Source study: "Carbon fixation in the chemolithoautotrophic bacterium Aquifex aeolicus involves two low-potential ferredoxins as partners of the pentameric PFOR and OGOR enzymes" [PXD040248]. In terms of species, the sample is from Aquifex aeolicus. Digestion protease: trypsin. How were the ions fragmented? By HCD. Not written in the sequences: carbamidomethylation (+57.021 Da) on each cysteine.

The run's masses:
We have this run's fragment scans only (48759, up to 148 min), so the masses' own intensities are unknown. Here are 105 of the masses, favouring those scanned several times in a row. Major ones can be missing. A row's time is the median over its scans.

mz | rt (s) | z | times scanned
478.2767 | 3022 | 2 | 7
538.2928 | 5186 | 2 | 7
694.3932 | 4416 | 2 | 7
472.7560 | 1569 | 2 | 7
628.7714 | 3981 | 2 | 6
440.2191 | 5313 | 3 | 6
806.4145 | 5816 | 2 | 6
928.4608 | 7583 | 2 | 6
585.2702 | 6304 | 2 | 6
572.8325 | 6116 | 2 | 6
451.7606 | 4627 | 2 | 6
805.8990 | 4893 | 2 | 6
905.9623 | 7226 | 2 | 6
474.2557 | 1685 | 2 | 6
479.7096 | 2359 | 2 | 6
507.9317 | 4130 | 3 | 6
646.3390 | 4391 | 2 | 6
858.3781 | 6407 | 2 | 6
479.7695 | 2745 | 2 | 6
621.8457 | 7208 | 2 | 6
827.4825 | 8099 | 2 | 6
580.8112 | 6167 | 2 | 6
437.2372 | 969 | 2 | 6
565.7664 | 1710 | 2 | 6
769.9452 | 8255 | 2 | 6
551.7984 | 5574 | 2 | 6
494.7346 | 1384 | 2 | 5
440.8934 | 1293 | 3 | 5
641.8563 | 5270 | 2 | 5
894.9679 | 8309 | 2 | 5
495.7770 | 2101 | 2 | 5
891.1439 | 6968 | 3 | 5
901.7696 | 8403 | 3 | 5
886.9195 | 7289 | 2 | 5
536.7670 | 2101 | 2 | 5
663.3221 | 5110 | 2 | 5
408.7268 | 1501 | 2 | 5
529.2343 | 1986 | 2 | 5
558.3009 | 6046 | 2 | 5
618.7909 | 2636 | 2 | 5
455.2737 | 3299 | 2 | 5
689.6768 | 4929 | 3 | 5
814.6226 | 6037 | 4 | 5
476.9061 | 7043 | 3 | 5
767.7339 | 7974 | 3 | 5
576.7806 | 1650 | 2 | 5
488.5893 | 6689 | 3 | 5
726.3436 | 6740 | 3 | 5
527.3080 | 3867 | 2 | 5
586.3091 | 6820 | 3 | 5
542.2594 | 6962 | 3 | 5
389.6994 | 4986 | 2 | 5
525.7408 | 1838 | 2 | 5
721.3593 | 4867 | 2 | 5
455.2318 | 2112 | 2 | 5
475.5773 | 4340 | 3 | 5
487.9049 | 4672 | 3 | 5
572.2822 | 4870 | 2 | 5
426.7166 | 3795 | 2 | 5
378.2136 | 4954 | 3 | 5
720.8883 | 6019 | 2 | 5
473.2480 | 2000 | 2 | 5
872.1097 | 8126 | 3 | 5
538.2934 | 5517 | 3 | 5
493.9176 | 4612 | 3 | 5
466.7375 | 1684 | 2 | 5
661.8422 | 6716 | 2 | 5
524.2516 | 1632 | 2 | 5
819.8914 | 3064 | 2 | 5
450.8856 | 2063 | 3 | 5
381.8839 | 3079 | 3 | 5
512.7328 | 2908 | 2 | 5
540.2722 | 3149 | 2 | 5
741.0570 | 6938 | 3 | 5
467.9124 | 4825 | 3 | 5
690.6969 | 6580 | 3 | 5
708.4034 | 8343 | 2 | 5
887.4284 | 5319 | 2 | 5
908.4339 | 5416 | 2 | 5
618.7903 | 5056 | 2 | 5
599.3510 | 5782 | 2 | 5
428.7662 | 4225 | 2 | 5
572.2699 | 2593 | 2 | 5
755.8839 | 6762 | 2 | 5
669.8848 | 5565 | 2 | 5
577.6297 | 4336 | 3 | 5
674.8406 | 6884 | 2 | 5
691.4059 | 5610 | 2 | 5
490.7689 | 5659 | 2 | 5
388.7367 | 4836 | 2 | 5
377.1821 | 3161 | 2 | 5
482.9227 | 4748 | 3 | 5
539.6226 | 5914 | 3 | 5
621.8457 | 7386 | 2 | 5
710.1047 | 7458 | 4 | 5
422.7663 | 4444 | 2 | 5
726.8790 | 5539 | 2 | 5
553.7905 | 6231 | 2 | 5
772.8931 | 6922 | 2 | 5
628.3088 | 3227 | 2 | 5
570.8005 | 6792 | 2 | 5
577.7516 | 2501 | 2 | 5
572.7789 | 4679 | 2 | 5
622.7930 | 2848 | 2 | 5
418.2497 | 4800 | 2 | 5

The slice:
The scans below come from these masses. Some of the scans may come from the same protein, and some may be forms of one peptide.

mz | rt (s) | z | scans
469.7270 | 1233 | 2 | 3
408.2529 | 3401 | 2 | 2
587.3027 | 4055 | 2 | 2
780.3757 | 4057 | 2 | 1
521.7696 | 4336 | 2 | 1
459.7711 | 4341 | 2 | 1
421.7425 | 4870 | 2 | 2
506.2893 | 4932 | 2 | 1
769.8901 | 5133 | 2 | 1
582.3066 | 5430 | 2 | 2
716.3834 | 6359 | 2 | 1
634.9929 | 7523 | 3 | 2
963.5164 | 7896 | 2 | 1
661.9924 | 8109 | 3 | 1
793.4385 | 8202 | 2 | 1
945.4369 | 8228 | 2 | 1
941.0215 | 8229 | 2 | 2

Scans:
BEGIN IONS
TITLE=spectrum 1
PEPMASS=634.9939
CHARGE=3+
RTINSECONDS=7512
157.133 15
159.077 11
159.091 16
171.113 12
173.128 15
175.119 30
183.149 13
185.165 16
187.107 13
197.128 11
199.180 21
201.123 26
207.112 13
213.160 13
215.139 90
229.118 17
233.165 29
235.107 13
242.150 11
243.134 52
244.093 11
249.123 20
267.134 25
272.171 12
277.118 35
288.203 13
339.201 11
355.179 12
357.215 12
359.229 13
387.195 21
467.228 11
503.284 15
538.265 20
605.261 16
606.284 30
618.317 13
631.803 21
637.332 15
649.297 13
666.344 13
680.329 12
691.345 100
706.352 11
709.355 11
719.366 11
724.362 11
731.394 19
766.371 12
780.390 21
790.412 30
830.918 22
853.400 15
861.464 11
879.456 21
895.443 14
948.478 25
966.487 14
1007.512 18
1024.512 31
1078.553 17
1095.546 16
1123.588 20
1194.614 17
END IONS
Best hit: IESLEHAVSFVGMENIK
Est. probability: 0.99
Alternatives: nothing close
Fragment assignments:
mz,ion
171.11,AV internal
173.13,SL-CO internal
187.11,VS internal
201.12,SL internal
207.11,SF-CO internal
215.14,a2
235.11,SF internal
243.13,b2
244.09,EN internal
355.18,b6²⁺
357.22,y3-NH3
387.20,y7-NH3²⁺
467.23,SLEH internal
503.28,y4
666.34,y12²⁺
691.35,y6
709.36,b6
780.39,b7
790.41,y7
830.92,y15²⁺
879.46,b8
895.44,y16²⁺
948.48,b9-H2O
966.49,b9
1024.51,y9
1095.55,b10-H2O
1123.59,y10
1194.61,y11

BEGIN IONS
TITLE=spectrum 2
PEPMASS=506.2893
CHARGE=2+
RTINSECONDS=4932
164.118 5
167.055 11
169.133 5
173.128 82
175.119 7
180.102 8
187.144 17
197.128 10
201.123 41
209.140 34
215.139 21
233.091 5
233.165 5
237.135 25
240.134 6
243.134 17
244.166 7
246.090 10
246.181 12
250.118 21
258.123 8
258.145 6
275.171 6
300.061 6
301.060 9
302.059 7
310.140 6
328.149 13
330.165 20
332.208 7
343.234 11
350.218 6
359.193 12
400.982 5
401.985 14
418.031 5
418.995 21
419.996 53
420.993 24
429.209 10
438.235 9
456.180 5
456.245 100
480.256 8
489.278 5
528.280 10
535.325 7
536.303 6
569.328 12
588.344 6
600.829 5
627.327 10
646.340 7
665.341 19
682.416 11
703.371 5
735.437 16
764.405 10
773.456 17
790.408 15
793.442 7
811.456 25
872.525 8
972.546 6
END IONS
Best hit: SLELLPPDK
Est. probability: 0.99
Alternatives: nothing close
Fragment assignments:
mz,ion
173.13,a2
201.12,b2
310.14,PPD internal
330.17,b3
359.19,y3
438.24,y4-H2O
456.25,y4
569.33,y5
682.42,y6
793.44,y7-H2O
811.46,y7
Probable second peptide in the scan: HVLWEVVK [z=2] - b2 237.14, y2 246.18, b3 350.22, b5 665.34, b6 764.41, y6 773.46, y7 872.53

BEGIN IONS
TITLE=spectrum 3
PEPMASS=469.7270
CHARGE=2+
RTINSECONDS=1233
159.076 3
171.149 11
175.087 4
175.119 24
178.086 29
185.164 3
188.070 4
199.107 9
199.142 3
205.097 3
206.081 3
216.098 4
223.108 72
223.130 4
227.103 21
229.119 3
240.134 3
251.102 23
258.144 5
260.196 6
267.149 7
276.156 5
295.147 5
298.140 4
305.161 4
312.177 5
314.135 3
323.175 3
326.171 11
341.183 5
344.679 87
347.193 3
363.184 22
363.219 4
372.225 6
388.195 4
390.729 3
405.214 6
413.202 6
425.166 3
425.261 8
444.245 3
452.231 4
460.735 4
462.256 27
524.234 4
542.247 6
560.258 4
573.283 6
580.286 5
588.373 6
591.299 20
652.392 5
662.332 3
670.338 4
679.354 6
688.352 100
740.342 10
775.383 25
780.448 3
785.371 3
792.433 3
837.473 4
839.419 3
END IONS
Best hit: YSPEVSEK
Est. probability: 0.99
Alternatives: nothing close
Fragment assignments:
mz,ion
199.11,PE-CO internal
223.11,a2
227.10,PE internal
229.12,EV internal
251.10,b2
258.14,y2-H2O
276.16,y2
314.14,SPE internal
326.17,PEV internal
344.68,y6²⁺
363.18,y3
388.20,y7²⁺
413.20,SPEV internal
444.25,y4-H2O
462.26,y4
542.25,PEVSE internal
573.28,y5-H2O
591.30,y5
670.34,y6-H2O
688.35,y6
775.38,y7
Probable second peptide in the scan: GGVHASAVLK [z=2] - y2 260.20, b7 580.29, y6 588.37, b8 679.35, b9 792.43

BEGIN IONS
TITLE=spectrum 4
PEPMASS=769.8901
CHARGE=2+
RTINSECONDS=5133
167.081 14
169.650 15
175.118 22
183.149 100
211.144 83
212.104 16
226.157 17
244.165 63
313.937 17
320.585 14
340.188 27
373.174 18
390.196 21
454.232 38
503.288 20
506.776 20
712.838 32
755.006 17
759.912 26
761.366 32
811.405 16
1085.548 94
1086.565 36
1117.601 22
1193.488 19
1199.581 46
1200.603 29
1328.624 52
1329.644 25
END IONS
Best hit: PLENPNLEELNEK
Est. probability: 0.99
Alternatives: nothing close
Fragment assignments:
mz,ion
183.15,a2
211.14,b2
212.10,NP internal
340.19,b3
373.17,y3-NH3
390.20,y3
454.23,b4
503.29,y4
712.84,y12-NH3²⁺
761.37,y6
1085.55,y9
1199.58,y10
1328.62,y11

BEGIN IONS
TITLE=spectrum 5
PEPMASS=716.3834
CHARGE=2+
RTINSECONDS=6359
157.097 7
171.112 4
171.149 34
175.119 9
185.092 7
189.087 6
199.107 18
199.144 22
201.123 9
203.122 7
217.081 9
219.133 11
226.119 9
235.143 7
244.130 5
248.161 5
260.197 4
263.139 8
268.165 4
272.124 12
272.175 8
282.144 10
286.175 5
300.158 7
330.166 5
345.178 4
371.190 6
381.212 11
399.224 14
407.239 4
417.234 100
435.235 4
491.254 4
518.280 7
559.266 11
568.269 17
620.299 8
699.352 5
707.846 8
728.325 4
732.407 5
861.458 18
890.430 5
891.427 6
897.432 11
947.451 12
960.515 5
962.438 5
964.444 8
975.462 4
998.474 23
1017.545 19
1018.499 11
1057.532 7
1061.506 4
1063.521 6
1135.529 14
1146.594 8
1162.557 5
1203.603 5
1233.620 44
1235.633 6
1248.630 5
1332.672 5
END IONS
Best hit: VVSEGVETLEELK
Est. probability: 0.99
Alternatives: nothing close
Fragment assignments:
mz,ion
171.15,a2
199.14,b2
260.20,y2
268.17,b3-H2O
286.18,b3
330.17,VET internal
518.28,y4
732.41,y6
861.46,y7
960.52,y8
1017.55,y9
1146.59,y10
1233.62,y11
1332.67,y12

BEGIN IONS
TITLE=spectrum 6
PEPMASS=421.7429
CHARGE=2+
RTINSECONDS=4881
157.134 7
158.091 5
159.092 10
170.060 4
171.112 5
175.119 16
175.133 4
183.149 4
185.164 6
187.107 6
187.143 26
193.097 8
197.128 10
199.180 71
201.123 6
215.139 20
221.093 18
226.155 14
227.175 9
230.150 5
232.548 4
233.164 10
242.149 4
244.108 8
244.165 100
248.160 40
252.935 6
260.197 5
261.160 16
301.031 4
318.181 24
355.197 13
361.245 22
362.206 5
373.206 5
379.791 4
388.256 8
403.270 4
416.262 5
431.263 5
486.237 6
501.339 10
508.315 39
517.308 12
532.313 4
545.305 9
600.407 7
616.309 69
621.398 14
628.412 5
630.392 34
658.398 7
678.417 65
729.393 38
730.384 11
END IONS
Best hit: LLGWEPK
Est. probability: 0.95
Alternatives: nothing close
Fragment assignments:
mz,ion
159.09,imm. W
199.18,a2
226.16,y2-H2O
227.18,b2
244.17,y2
355.20,y3-H2O
373.21,y3
486.24,LGWE internal
616.31,y5
729.39,y6

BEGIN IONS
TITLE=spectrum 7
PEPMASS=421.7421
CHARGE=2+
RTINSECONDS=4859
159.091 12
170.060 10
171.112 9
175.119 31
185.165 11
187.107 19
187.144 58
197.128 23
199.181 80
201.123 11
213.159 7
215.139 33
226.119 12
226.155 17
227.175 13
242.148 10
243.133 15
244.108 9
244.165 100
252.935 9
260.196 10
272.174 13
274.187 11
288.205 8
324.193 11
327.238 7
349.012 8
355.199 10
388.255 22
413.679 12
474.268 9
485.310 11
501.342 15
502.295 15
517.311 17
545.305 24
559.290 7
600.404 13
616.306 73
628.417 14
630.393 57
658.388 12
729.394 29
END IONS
Same precursor as scan 6 and at about the same time. The peaks in common include that scan's b2, y2, y5 and y6.
Best hit: LLGWEPK
Est. probability: 0.95
Alternatives: nothing close
Fragment assignments:
mz,ion
159.09,imm. W
199.18,a2
226.16,y2-H2O
227.18,b2
244.17,y2
355.20,y3-H2O
559.29,y4
616.31,y5
729.39,y6

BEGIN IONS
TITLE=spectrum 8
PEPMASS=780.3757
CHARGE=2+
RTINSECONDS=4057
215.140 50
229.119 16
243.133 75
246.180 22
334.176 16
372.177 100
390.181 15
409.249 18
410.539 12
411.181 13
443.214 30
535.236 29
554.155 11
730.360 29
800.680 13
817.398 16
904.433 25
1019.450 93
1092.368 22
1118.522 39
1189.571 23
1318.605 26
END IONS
Best hit: LEEAVNSSPEELDK
Est. probability: 0.90
Alternatives: nothing close
Fragment assignments:
mz,ion
215.14,a2
229.12,LD internal
243.13,b2
372.18,b3
443.21,b4
730.36,y6
817.40,y7
904.43,y8

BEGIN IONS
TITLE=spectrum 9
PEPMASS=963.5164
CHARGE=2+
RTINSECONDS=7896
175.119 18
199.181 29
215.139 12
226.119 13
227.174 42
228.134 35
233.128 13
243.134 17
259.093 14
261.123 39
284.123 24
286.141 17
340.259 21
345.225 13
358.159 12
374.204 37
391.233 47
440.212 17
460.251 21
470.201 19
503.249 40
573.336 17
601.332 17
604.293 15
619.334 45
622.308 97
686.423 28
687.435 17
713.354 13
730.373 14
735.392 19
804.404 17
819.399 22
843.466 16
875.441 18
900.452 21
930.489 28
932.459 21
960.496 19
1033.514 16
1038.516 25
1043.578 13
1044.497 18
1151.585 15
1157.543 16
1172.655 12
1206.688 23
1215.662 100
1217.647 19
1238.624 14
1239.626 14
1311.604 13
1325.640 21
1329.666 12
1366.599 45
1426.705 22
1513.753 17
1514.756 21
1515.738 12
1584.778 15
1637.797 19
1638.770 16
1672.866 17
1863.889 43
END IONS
Best hit: LILASTSSLYAGQPMPFK isolated at M+2
Est. probability: 0.99
Alternatives: nothing close
Fragment assignments:
mz,ion
199.18,a2
227.17,b2
340.26,b3
374.20,y3-NH3
391.23,y3
619.33,y5
804.40,y7
875.44,y8
1038.52,y9
1151.59,y10
1238.62,y11
1239.63,y11 M+1
1325.64,y12
1426.71,y13
1513.75,y14
1514.76,y14 M+1
1584.78,y15

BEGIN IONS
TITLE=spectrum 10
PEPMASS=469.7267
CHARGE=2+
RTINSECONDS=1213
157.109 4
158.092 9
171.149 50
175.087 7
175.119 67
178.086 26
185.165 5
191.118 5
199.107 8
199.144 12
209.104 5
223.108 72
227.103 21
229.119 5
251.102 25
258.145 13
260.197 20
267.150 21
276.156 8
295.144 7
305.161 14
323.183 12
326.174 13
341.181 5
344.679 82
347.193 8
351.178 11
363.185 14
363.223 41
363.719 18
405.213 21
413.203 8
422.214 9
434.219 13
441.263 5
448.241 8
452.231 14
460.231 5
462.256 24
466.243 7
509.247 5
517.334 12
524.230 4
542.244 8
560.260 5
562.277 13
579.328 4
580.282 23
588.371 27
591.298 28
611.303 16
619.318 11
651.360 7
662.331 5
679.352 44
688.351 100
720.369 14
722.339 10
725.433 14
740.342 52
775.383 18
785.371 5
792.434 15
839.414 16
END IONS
The same precursor as scan 3 and at about the same time. The peaks in common include scan 3's b2, y2, y3, y4, y5, y6, y6²⁺ and y7.
Best hit: YSPEVSEK
Est. probability: 0.99
Alternatives: nothing close
Fragment assignments:
mz,ion
223.11,a2
251.10,b2
258.15,y2-H2O
276.16,y2
344.68,y6²⁺
363.19,y3
413.20,SPEV internal
462.26,y4
542.24,PEVSE internal
591.30,y5
688.35,y6
775.38,y7
Probable second peptide in the scan: GGVHASAVLK [z=2] - y2 260.20, b4 351.18, b5 422.21, b6 509.25, y5 517.33, b7 580.28, y6 588.37, b8 679.35, y7 725.43, b9 792.43

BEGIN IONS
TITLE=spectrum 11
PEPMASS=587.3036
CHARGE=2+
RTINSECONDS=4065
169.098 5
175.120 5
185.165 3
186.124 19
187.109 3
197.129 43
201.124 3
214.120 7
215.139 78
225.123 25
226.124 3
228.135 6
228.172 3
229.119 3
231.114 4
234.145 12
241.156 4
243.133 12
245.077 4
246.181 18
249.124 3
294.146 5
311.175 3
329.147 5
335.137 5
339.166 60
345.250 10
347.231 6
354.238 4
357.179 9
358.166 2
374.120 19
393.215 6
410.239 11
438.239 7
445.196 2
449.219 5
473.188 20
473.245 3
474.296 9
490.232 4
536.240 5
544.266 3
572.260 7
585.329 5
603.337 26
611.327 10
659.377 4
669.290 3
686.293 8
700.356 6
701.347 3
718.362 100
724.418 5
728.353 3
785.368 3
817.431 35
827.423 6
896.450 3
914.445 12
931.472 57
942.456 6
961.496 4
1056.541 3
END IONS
Best hit: ELNVDEEVVK
Est. probability: 0.99
Alternatives: nothing close
Fragment assignments:
mz,ion
186.12,NV-CO internal
201.12,EV-CO internal
214.12,NV internal
215.14,a2
225.12,b2-H2O
228.14,LN internal
228.17,y2-H2O
229.12,EV internal
243.13,b2
245.08,DE internal
246.18,y2
329.15,NVD internal
339.17,b3-H2O
345.25,y3
357.18,b3
374.12,DEE internal
438.24,b4-H2O
473.19,VDEE internal
474.30,y4
585.33,y5-H2O
603.34,y5
700.36,y6-H2O
718.36,y6
817.43,y7
914.45,y8-NH3
931.47,y8

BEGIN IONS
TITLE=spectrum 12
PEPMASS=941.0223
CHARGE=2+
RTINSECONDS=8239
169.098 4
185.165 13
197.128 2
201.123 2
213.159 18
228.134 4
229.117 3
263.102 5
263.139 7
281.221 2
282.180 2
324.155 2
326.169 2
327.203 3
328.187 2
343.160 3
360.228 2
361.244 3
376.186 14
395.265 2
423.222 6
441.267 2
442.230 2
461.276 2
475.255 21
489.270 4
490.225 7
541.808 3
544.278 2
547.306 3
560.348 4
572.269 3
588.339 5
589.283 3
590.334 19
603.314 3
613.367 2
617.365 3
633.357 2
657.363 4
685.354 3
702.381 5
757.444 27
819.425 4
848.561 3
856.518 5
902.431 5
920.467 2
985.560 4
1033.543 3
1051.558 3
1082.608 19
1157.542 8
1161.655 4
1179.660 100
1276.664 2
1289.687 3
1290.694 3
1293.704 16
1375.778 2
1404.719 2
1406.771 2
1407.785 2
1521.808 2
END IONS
Best hit: VIFDLNPPEVPLGETLK
Est. probability: 0.99
Alternatives: nothing close
Fragment assignments:
mz,ion
185.17,a2
197.13,VP internal
201.12,DL-CO internal
213.16,b2
228.13,LN internal
229.12,DL internal
263.10,FD internal
324.16,PPE internal
326.17,PEV internal
343.16,DLN internal
360.23,b3
361.24,y3
376.19,IFD internal
423.22,PPEV internal
475.26,b4
489.27,IFDL internal
541.81,y10²⁺
547.31,y5
560.35,a5
588.34,b5
590.33,y11²⁺
633.36,PPEVPL internal
685.35,b6-NH3
702.38,b6
757.44,y7
856.52,y8
985.56,y9
1082.61,y10
1161.66,y11-H2O
1179.66,y11
1293.70,y12
1521.81,y14

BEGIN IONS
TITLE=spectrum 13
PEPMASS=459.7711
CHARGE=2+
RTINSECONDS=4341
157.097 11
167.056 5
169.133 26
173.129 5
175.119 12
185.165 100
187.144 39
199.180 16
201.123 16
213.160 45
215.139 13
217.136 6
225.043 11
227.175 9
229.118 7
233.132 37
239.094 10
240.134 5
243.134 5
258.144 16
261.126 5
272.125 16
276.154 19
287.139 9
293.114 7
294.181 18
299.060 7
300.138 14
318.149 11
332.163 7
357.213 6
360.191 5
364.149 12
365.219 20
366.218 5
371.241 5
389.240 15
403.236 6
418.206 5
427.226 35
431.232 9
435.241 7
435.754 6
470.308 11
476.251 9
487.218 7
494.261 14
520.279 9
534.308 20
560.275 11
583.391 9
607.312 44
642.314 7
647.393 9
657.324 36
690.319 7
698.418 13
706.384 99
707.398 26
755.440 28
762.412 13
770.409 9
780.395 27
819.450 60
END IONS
Best hit: VLVSMIEK
Est. probability: 0.99
Alternatives: nothing close
Fragment assignments:
mz,ion
185.17,a2
213.16,b2
258.14,y2-H2O
276.15,y2
300.14,VSM-H2O internal
318.15,VSM internal
332.16,SMI internal
389.24,y3
431.23,LVSM internal
520.28,y4
607.31,y5
706.38,y6
Probable second peptide in the scan: M[Oxidation]LYEAFK [z=2] - b2 261.13, y2 294.18, y3 365.22, y4 494.26, y5 657.32, y6 770.41

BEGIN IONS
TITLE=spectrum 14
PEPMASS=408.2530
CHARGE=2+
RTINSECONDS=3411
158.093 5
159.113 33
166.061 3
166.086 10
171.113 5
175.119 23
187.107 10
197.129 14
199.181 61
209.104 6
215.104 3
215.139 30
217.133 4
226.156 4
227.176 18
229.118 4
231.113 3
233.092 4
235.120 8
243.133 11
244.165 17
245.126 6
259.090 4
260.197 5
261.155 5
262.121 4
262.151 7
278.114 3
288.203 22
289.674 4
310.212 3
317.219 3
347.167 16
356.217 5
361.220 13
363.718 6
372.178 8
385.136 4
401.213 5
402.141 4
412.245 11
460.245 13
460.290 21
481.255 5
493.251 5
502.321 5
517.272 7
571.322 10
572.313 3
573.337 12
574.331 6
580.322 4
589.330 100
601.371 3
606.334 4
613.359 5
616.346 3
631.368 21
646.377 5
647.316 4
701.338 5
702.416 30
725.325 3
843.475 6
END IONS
Best hit: LLEVVSR
Est. probability: 0.99
Alternatives: nothing close
Fragment assignments:
mz,ion
158.09,y1-NH3
159.11,VS-CO internal
175.12,y1
187.11,VS internal
199.18,a2
215.14,LE-CO internal
227.18,b2
229.12,EV internal
243.13,LE internal
245.13,y2-NH3
262.15,y2
356.22,b3
361.22,y3
460.29,y4
571.32,y5-H2O
589.33,y5
702.42,y6

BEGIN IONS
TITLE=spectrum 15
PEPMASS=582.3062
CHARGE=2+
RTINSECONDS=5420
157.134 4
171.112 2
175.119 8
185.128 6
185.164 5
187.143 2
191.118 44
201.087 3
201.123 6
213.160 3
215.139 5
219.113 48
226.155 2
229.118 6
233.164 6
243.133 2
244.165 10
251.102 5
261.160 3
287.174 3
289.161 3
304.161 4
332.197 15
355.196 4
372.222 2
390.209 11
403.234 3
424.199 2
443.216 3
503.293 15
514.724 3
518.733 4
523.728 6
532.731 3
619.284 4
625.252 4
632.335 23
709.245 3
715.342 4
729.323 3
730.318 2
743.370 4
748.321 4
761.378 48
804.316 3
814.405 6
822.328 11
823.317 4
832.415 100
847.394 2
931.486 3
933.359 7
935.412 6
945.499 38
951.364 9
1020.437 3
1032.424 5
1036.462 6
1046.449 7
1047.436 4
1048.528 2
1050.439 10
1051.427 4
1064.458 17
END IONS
Best hit: AFIAEELTNR
Est. probability: 0.99
Alternatives: nothing close
Fragment assignments:
mz,ion
157.13,IA-CO internal
175.12,y1
185.13,IA internal
187.14,LT-CO internal
191.12,a2
201.09,AE internal
215.14,LT internal
219.11,b2
233.16,FI-CO internal
243.13,EL internal
261.16,FI internal
289.16,y2
332.20,b3
390.21,y3
403.23,b4
443.22,IAEE internal
503.29,y4
632.34,y5
743.37,y6-H2O
761.38,y6
814.41,y7-H2O
832.42,y7
945.50,y8

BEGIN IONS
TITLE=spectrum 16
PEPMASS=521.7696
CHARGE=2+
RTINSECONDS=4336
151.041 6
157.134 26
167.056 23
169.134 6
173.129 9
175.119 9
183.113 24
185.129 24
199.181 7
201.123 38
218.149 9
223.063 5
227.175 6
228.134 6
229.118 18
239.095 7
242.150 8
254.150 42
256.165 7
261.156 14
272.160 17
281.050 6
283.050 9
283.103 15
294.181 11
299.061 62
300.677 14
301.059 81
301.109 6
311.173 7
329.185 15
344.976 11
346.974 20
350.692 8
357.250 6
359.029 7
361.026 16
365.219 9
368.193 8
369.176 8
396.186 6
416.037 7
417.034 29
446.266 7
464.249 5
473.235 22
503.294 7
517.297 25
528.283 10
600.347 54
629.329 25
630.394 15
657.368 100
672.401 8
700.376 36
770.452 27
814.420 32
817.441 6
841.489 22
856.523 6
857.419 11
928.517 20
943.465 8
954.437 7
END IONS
Best hit: VENPELWR
Est. probability: 0.90
Alternatives: nothing close
Fragment assignments:
mz,ion
175.12,y1
201.12,a2
229.12,b2
350.69,y5²⁺
700.38,y5
814.42,y6
943.47,y7
Probable second peptide in the scan: LSALGPGGLTR [z=2] - b3 272.16, y5 503.29, y6 600.35, y7 657.37, y8 770.45, y9 841.49, y10 928.52

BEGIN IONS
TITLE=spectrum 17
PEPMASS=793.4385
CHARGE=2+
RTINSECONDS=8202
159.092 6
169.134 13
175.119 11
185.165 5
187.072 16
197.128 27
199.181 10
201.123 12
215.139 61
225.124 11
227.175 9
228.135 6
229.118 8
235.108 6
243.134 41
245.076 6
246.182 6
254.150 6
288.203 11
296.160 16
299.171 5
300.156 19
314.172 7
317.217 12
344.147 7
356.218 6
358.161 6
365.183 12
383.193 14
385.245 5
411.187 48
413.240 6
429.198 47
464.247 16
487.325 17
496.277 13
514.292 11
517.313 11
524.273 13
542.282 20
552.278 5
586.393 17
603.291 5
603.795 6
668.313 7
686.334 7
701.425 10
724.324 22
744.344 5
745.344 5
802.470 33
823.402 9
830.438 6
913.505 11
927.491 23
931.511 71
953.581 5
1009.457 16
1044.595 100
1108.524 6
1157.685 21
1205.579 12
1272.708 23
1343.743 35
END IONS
Best hit: EIADIIETDVGLAVK
Est. probability: 0.99
Alternatives: nothing close
Fragment assignments:
mz,ion
187.07,AD internal
199.18,II-CO internal
201.12,DI-CO internal
215.14,a2
225.12,b2-H2O
227.18,II internal
229.12,DI internal
243.13,b2
246.18,y2
296.16,b3-H2O
300.16,IAD internal
314.17,b3
317.22,y3
356.22,IIE internal
411.19,b4-H2O
413.24,IADI internal
429.20,b4
487.33,y5
514.29,y10-NH3²⁺
524.27,b5-H2O
542.28,b5
586.39,y6
701.43,y7
802.47,y8
913.51,y9-H2O
931.51,y9
1044.60,y10
1157.69,y11
1272.71,y12
1343.74,y13

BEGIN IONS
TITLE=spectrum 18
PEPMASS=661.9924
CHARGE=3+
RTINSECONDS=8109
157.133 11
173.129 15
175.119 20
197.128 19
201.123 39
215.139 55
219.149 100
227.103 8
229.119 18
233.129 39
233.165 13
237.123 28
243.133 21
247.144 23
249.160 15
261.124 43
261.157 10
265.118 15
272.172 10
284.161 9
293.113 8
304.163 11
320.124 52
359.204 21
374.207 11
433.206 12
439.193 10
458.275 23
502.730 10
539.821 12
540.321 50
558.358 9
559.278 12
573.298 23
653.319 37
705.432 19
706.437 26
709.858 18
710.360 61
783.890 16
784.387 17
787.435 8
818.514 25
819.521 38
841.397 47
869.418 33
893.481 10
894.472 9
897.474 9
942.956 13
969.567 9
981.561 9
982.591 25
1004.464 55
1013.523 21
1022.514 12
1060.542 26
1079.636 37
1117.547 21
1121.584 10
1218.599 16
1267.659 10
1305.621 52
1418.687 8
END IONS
Best hit: VFGDFISTLYMHDVSPR
Est. probability: 0.99
Alternatives: nothing close
Fragment assignments:
mz,ion
173.13,IS-CO internal
175.12,y1
197.13,TL-H2O internal
201.12,IS internal
215.14,TL internal
219.15,a2
247.14,b2
272.17,y2
284.16,VSP internal
304.16,b3
320.12,FGD internal
359.20,y3
433.21,GDFI internal
439.19,HDVS internal
458.28,y4
502.73,y8²⁺
559.28,y9²⁺
573.30,y5
653.32,y11²⁺
709.86,y12²⁺
710.36,y6
841.40,y7
869.42,y15²⁺
942.96,y16²⁺
1004.46,y8
1117.55,y9
1218.60,y10
1305.62,y11

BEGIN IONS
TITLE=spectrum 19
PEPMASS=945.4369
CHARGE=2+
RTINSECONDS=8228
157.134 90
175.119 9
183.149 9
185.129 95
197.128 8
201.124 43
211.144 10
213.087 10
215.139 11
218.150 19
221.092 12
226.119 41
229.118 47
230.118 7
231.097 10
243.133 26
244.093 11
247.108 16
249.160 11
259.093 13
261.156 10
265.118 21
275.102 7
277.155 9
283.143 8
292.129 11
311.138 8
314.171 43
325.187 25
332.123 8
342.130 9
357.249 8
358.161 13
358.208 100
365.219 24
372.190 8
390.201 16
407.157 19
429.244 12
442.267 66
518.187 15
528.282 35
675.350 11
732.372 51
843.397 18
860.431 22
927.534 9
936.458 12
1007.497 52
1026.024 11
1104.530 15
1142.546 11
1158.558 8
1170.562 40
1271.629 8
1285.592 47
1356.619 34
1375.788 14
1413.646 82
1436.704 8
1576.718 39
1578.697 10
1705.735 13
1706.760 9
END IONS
Best hit: ALEYGADYFQGFYFAK
Est. probability: 0.99
Alternatives: nothing close
Fragment assignments:
mz,ion
157.13,a2
185.13,b2
201.12,y2-NH3
215.14,LE-CO internal
218.15,y2
221.09,YG internal
243.13,LE internal
244.09,GAD internal
283.14,YF-CO internal
292.13,YGA internal
311.14,YF internal
314.17,b3
365.22,y3
407.16,YGAD internal
528.28,y4
675.35,y5
732.37,y6
843.40,y7-NH3
860.43,y7
1007.50,y8
1170.56,y9
1285.59,y10
1356.62,y11
1413.65,y12
1576.72,y13

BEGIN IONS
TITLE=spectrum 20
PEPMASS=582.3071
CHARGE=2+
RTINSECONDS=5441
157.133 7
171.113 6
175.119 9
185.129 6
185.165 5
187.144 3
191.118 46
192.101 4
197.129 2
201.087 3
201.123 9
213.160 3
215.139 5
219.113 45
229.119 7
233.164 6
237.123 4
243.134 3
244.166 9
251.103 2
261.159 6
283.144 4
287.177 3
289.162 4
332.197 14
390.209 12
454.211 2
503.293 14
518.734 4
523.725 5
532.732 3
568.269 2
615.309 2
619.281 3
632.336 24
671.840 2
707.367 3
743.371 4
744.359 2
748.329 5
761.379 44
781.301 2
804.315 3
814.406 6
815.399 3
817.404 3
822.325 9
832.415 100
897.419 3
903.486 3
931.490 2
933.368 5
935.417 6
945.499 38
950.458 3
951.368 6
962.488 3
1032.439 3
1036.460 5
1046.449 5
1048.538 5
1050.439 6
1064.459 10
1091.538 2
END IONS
The same precursor as scan 15 and at about the same time. Shared peaks include scan 15's y1, y2, y3, y4, y5, y6, y7 and y8.
Best hit: AFIAEELTNR
Est. probability: 0.99
Alternatives: nothing close
Fragment assignments:
mz,ion
157.13,IA-CO internal
175.12,y1
185.13,IA internal
187.14,LT-CO internal
191.12,a2
197.13,LT-H2O internal
201.09,AE internal
215.14,LT internal
219.11,b2
233.16,FI-CO internal
243.13,EL internal
261.16,FI internal
289.16,y2
332.20,b3
390.21,y3
503.29,y4
615.31,y5-NH3
632.34,y5
743.37,y6-H2O
744.36,y6-NH3
761.38,y6
814.41,y7-H2O
832.42,y7
945.50,y8

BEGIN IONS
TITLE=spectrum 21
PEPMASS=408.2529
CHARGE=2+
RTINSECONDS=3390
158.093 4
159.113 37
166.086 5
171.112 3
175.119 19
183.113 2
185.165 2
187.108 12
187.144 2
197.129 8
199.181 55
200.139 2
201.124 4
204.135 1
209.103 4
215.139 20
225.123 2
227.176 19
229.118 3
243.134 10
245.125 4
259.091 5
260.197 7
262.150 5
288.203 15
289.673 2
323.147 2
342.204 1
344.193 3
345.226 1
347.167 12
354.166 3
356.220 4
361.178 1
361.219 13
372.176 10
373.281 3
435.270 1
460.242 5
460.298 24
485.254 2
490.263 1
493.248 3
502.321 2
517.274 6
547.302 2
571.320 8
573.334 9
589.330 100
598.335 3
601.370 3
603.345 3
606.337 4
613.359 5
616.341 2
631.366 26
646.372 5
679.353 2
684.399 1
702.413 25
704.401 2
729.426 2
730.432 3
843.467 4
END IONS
Same precursor as scan 14 and at about the same time. The peaks in common include scan 14's b2, b3, y1, y2, y3, y5 and y6.
Best hit: LLEVVSR
Est. probability: 0.99
Alternatives: nothing close
Fragment assignments:
mz,ion
158.09,y1-NH3
175.12,y1
199.18,a2
201.12,EV-CO internal
215.14,LE-CO internal
225.12,LE-H2O internal
227.18,b2
229.12,EV internal
243.13,LE internal
245.13,y2-NH3
262.15,y2
342.20,LEV internal
344.19,y3-NH3
356.22,b3
361.22,y3
571.32,y5-H2O
589.33,y5
684.40,y6-H2O
702.41,y6
Probable second peptide in the scan: SVEELLK [z=2] - b2 187.11, y2 260.20, y3 373.28, y4 502.32, y5 631.37, y6 730.43

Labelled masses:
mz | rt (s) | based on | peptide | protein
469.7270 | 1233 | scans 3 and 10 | YSPEVSEK | HDOD domain-containing protein (O66775)
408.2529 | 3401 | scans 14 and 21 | LLEVVSR | HDOD domain-containing protein (O66775)
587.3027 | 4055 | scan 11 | ELNVDEEVVK | HDOD domain-containing protein (O66775)
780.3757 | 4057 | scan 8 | LEEAVNSSPEELDK | HDOD domain-containing protein (O66775)
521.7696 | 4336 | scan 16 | VENPELWR | HDOD domain-containing protein (O66775)
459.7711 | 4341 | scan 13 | VLVSMIEK | HDOD domain-containing protein (O66775)
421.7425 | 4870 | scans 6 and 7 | LLGWEPK | nse
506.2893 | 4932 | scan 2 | SLELLPPDK | HDOD domain-containing protein (O66775)
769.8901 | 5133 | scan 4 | PLENPNLEELNEK | EAL domain-containing protein (O66495)
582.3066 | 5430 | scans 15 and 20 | AFIAEELTNR | HDOD domain-containing protein (O66775)
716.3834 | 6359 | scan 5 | VVSEGVETLEELK | EAL domain-containing protein (O66495)
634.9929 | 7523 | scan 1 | IESLEHAVSFVGMENIK | HDOD domain-containing protein (O66775)
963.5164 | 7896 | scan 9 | LILASTSSLYAGQPMPFK isolated at M+2 | nse
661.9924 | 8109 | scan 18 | VFGDFISTLYMHDVSPR | EAL domain-containing protein (O66495)
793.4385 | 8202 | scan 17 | EIADIIETDVGLAVK | HDOD domain-containing protein (O66775)
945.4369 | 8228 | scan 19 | ALEYGADYFQGFYFAK | HDOD domain-containing protein (O66775)
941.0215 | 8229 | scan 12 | VIFDLNPPEVPLGETLK | HDOD domain-containing protein (O66775)

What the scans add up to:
- Scans 1, 2, 3, 8, 10, 11, 12, 13, 14, 15, 16, 17, 19, 20 and 21: 12 peptides of HDOD domain-containing protein (aq_478, O66775). These scans cover residues 77-102, 162-169, 176-191, 223-237, 253-269, 283-290, 296-313, 337-346 and 358-378 of its 411 residues.
- Scans 4, 5 and 18: 3 peptides of EAL domain-containing protein (aq_083, O66495). These scans cover residues 182-198, 286-298 and 316-328 of its 338 residues.
- Scans 6, 7 and 9: 2 peptides of Nucleotide sugar epimerase (nse, O67354). These scans cover residues 122-139 and 289-295 of its 321 residues.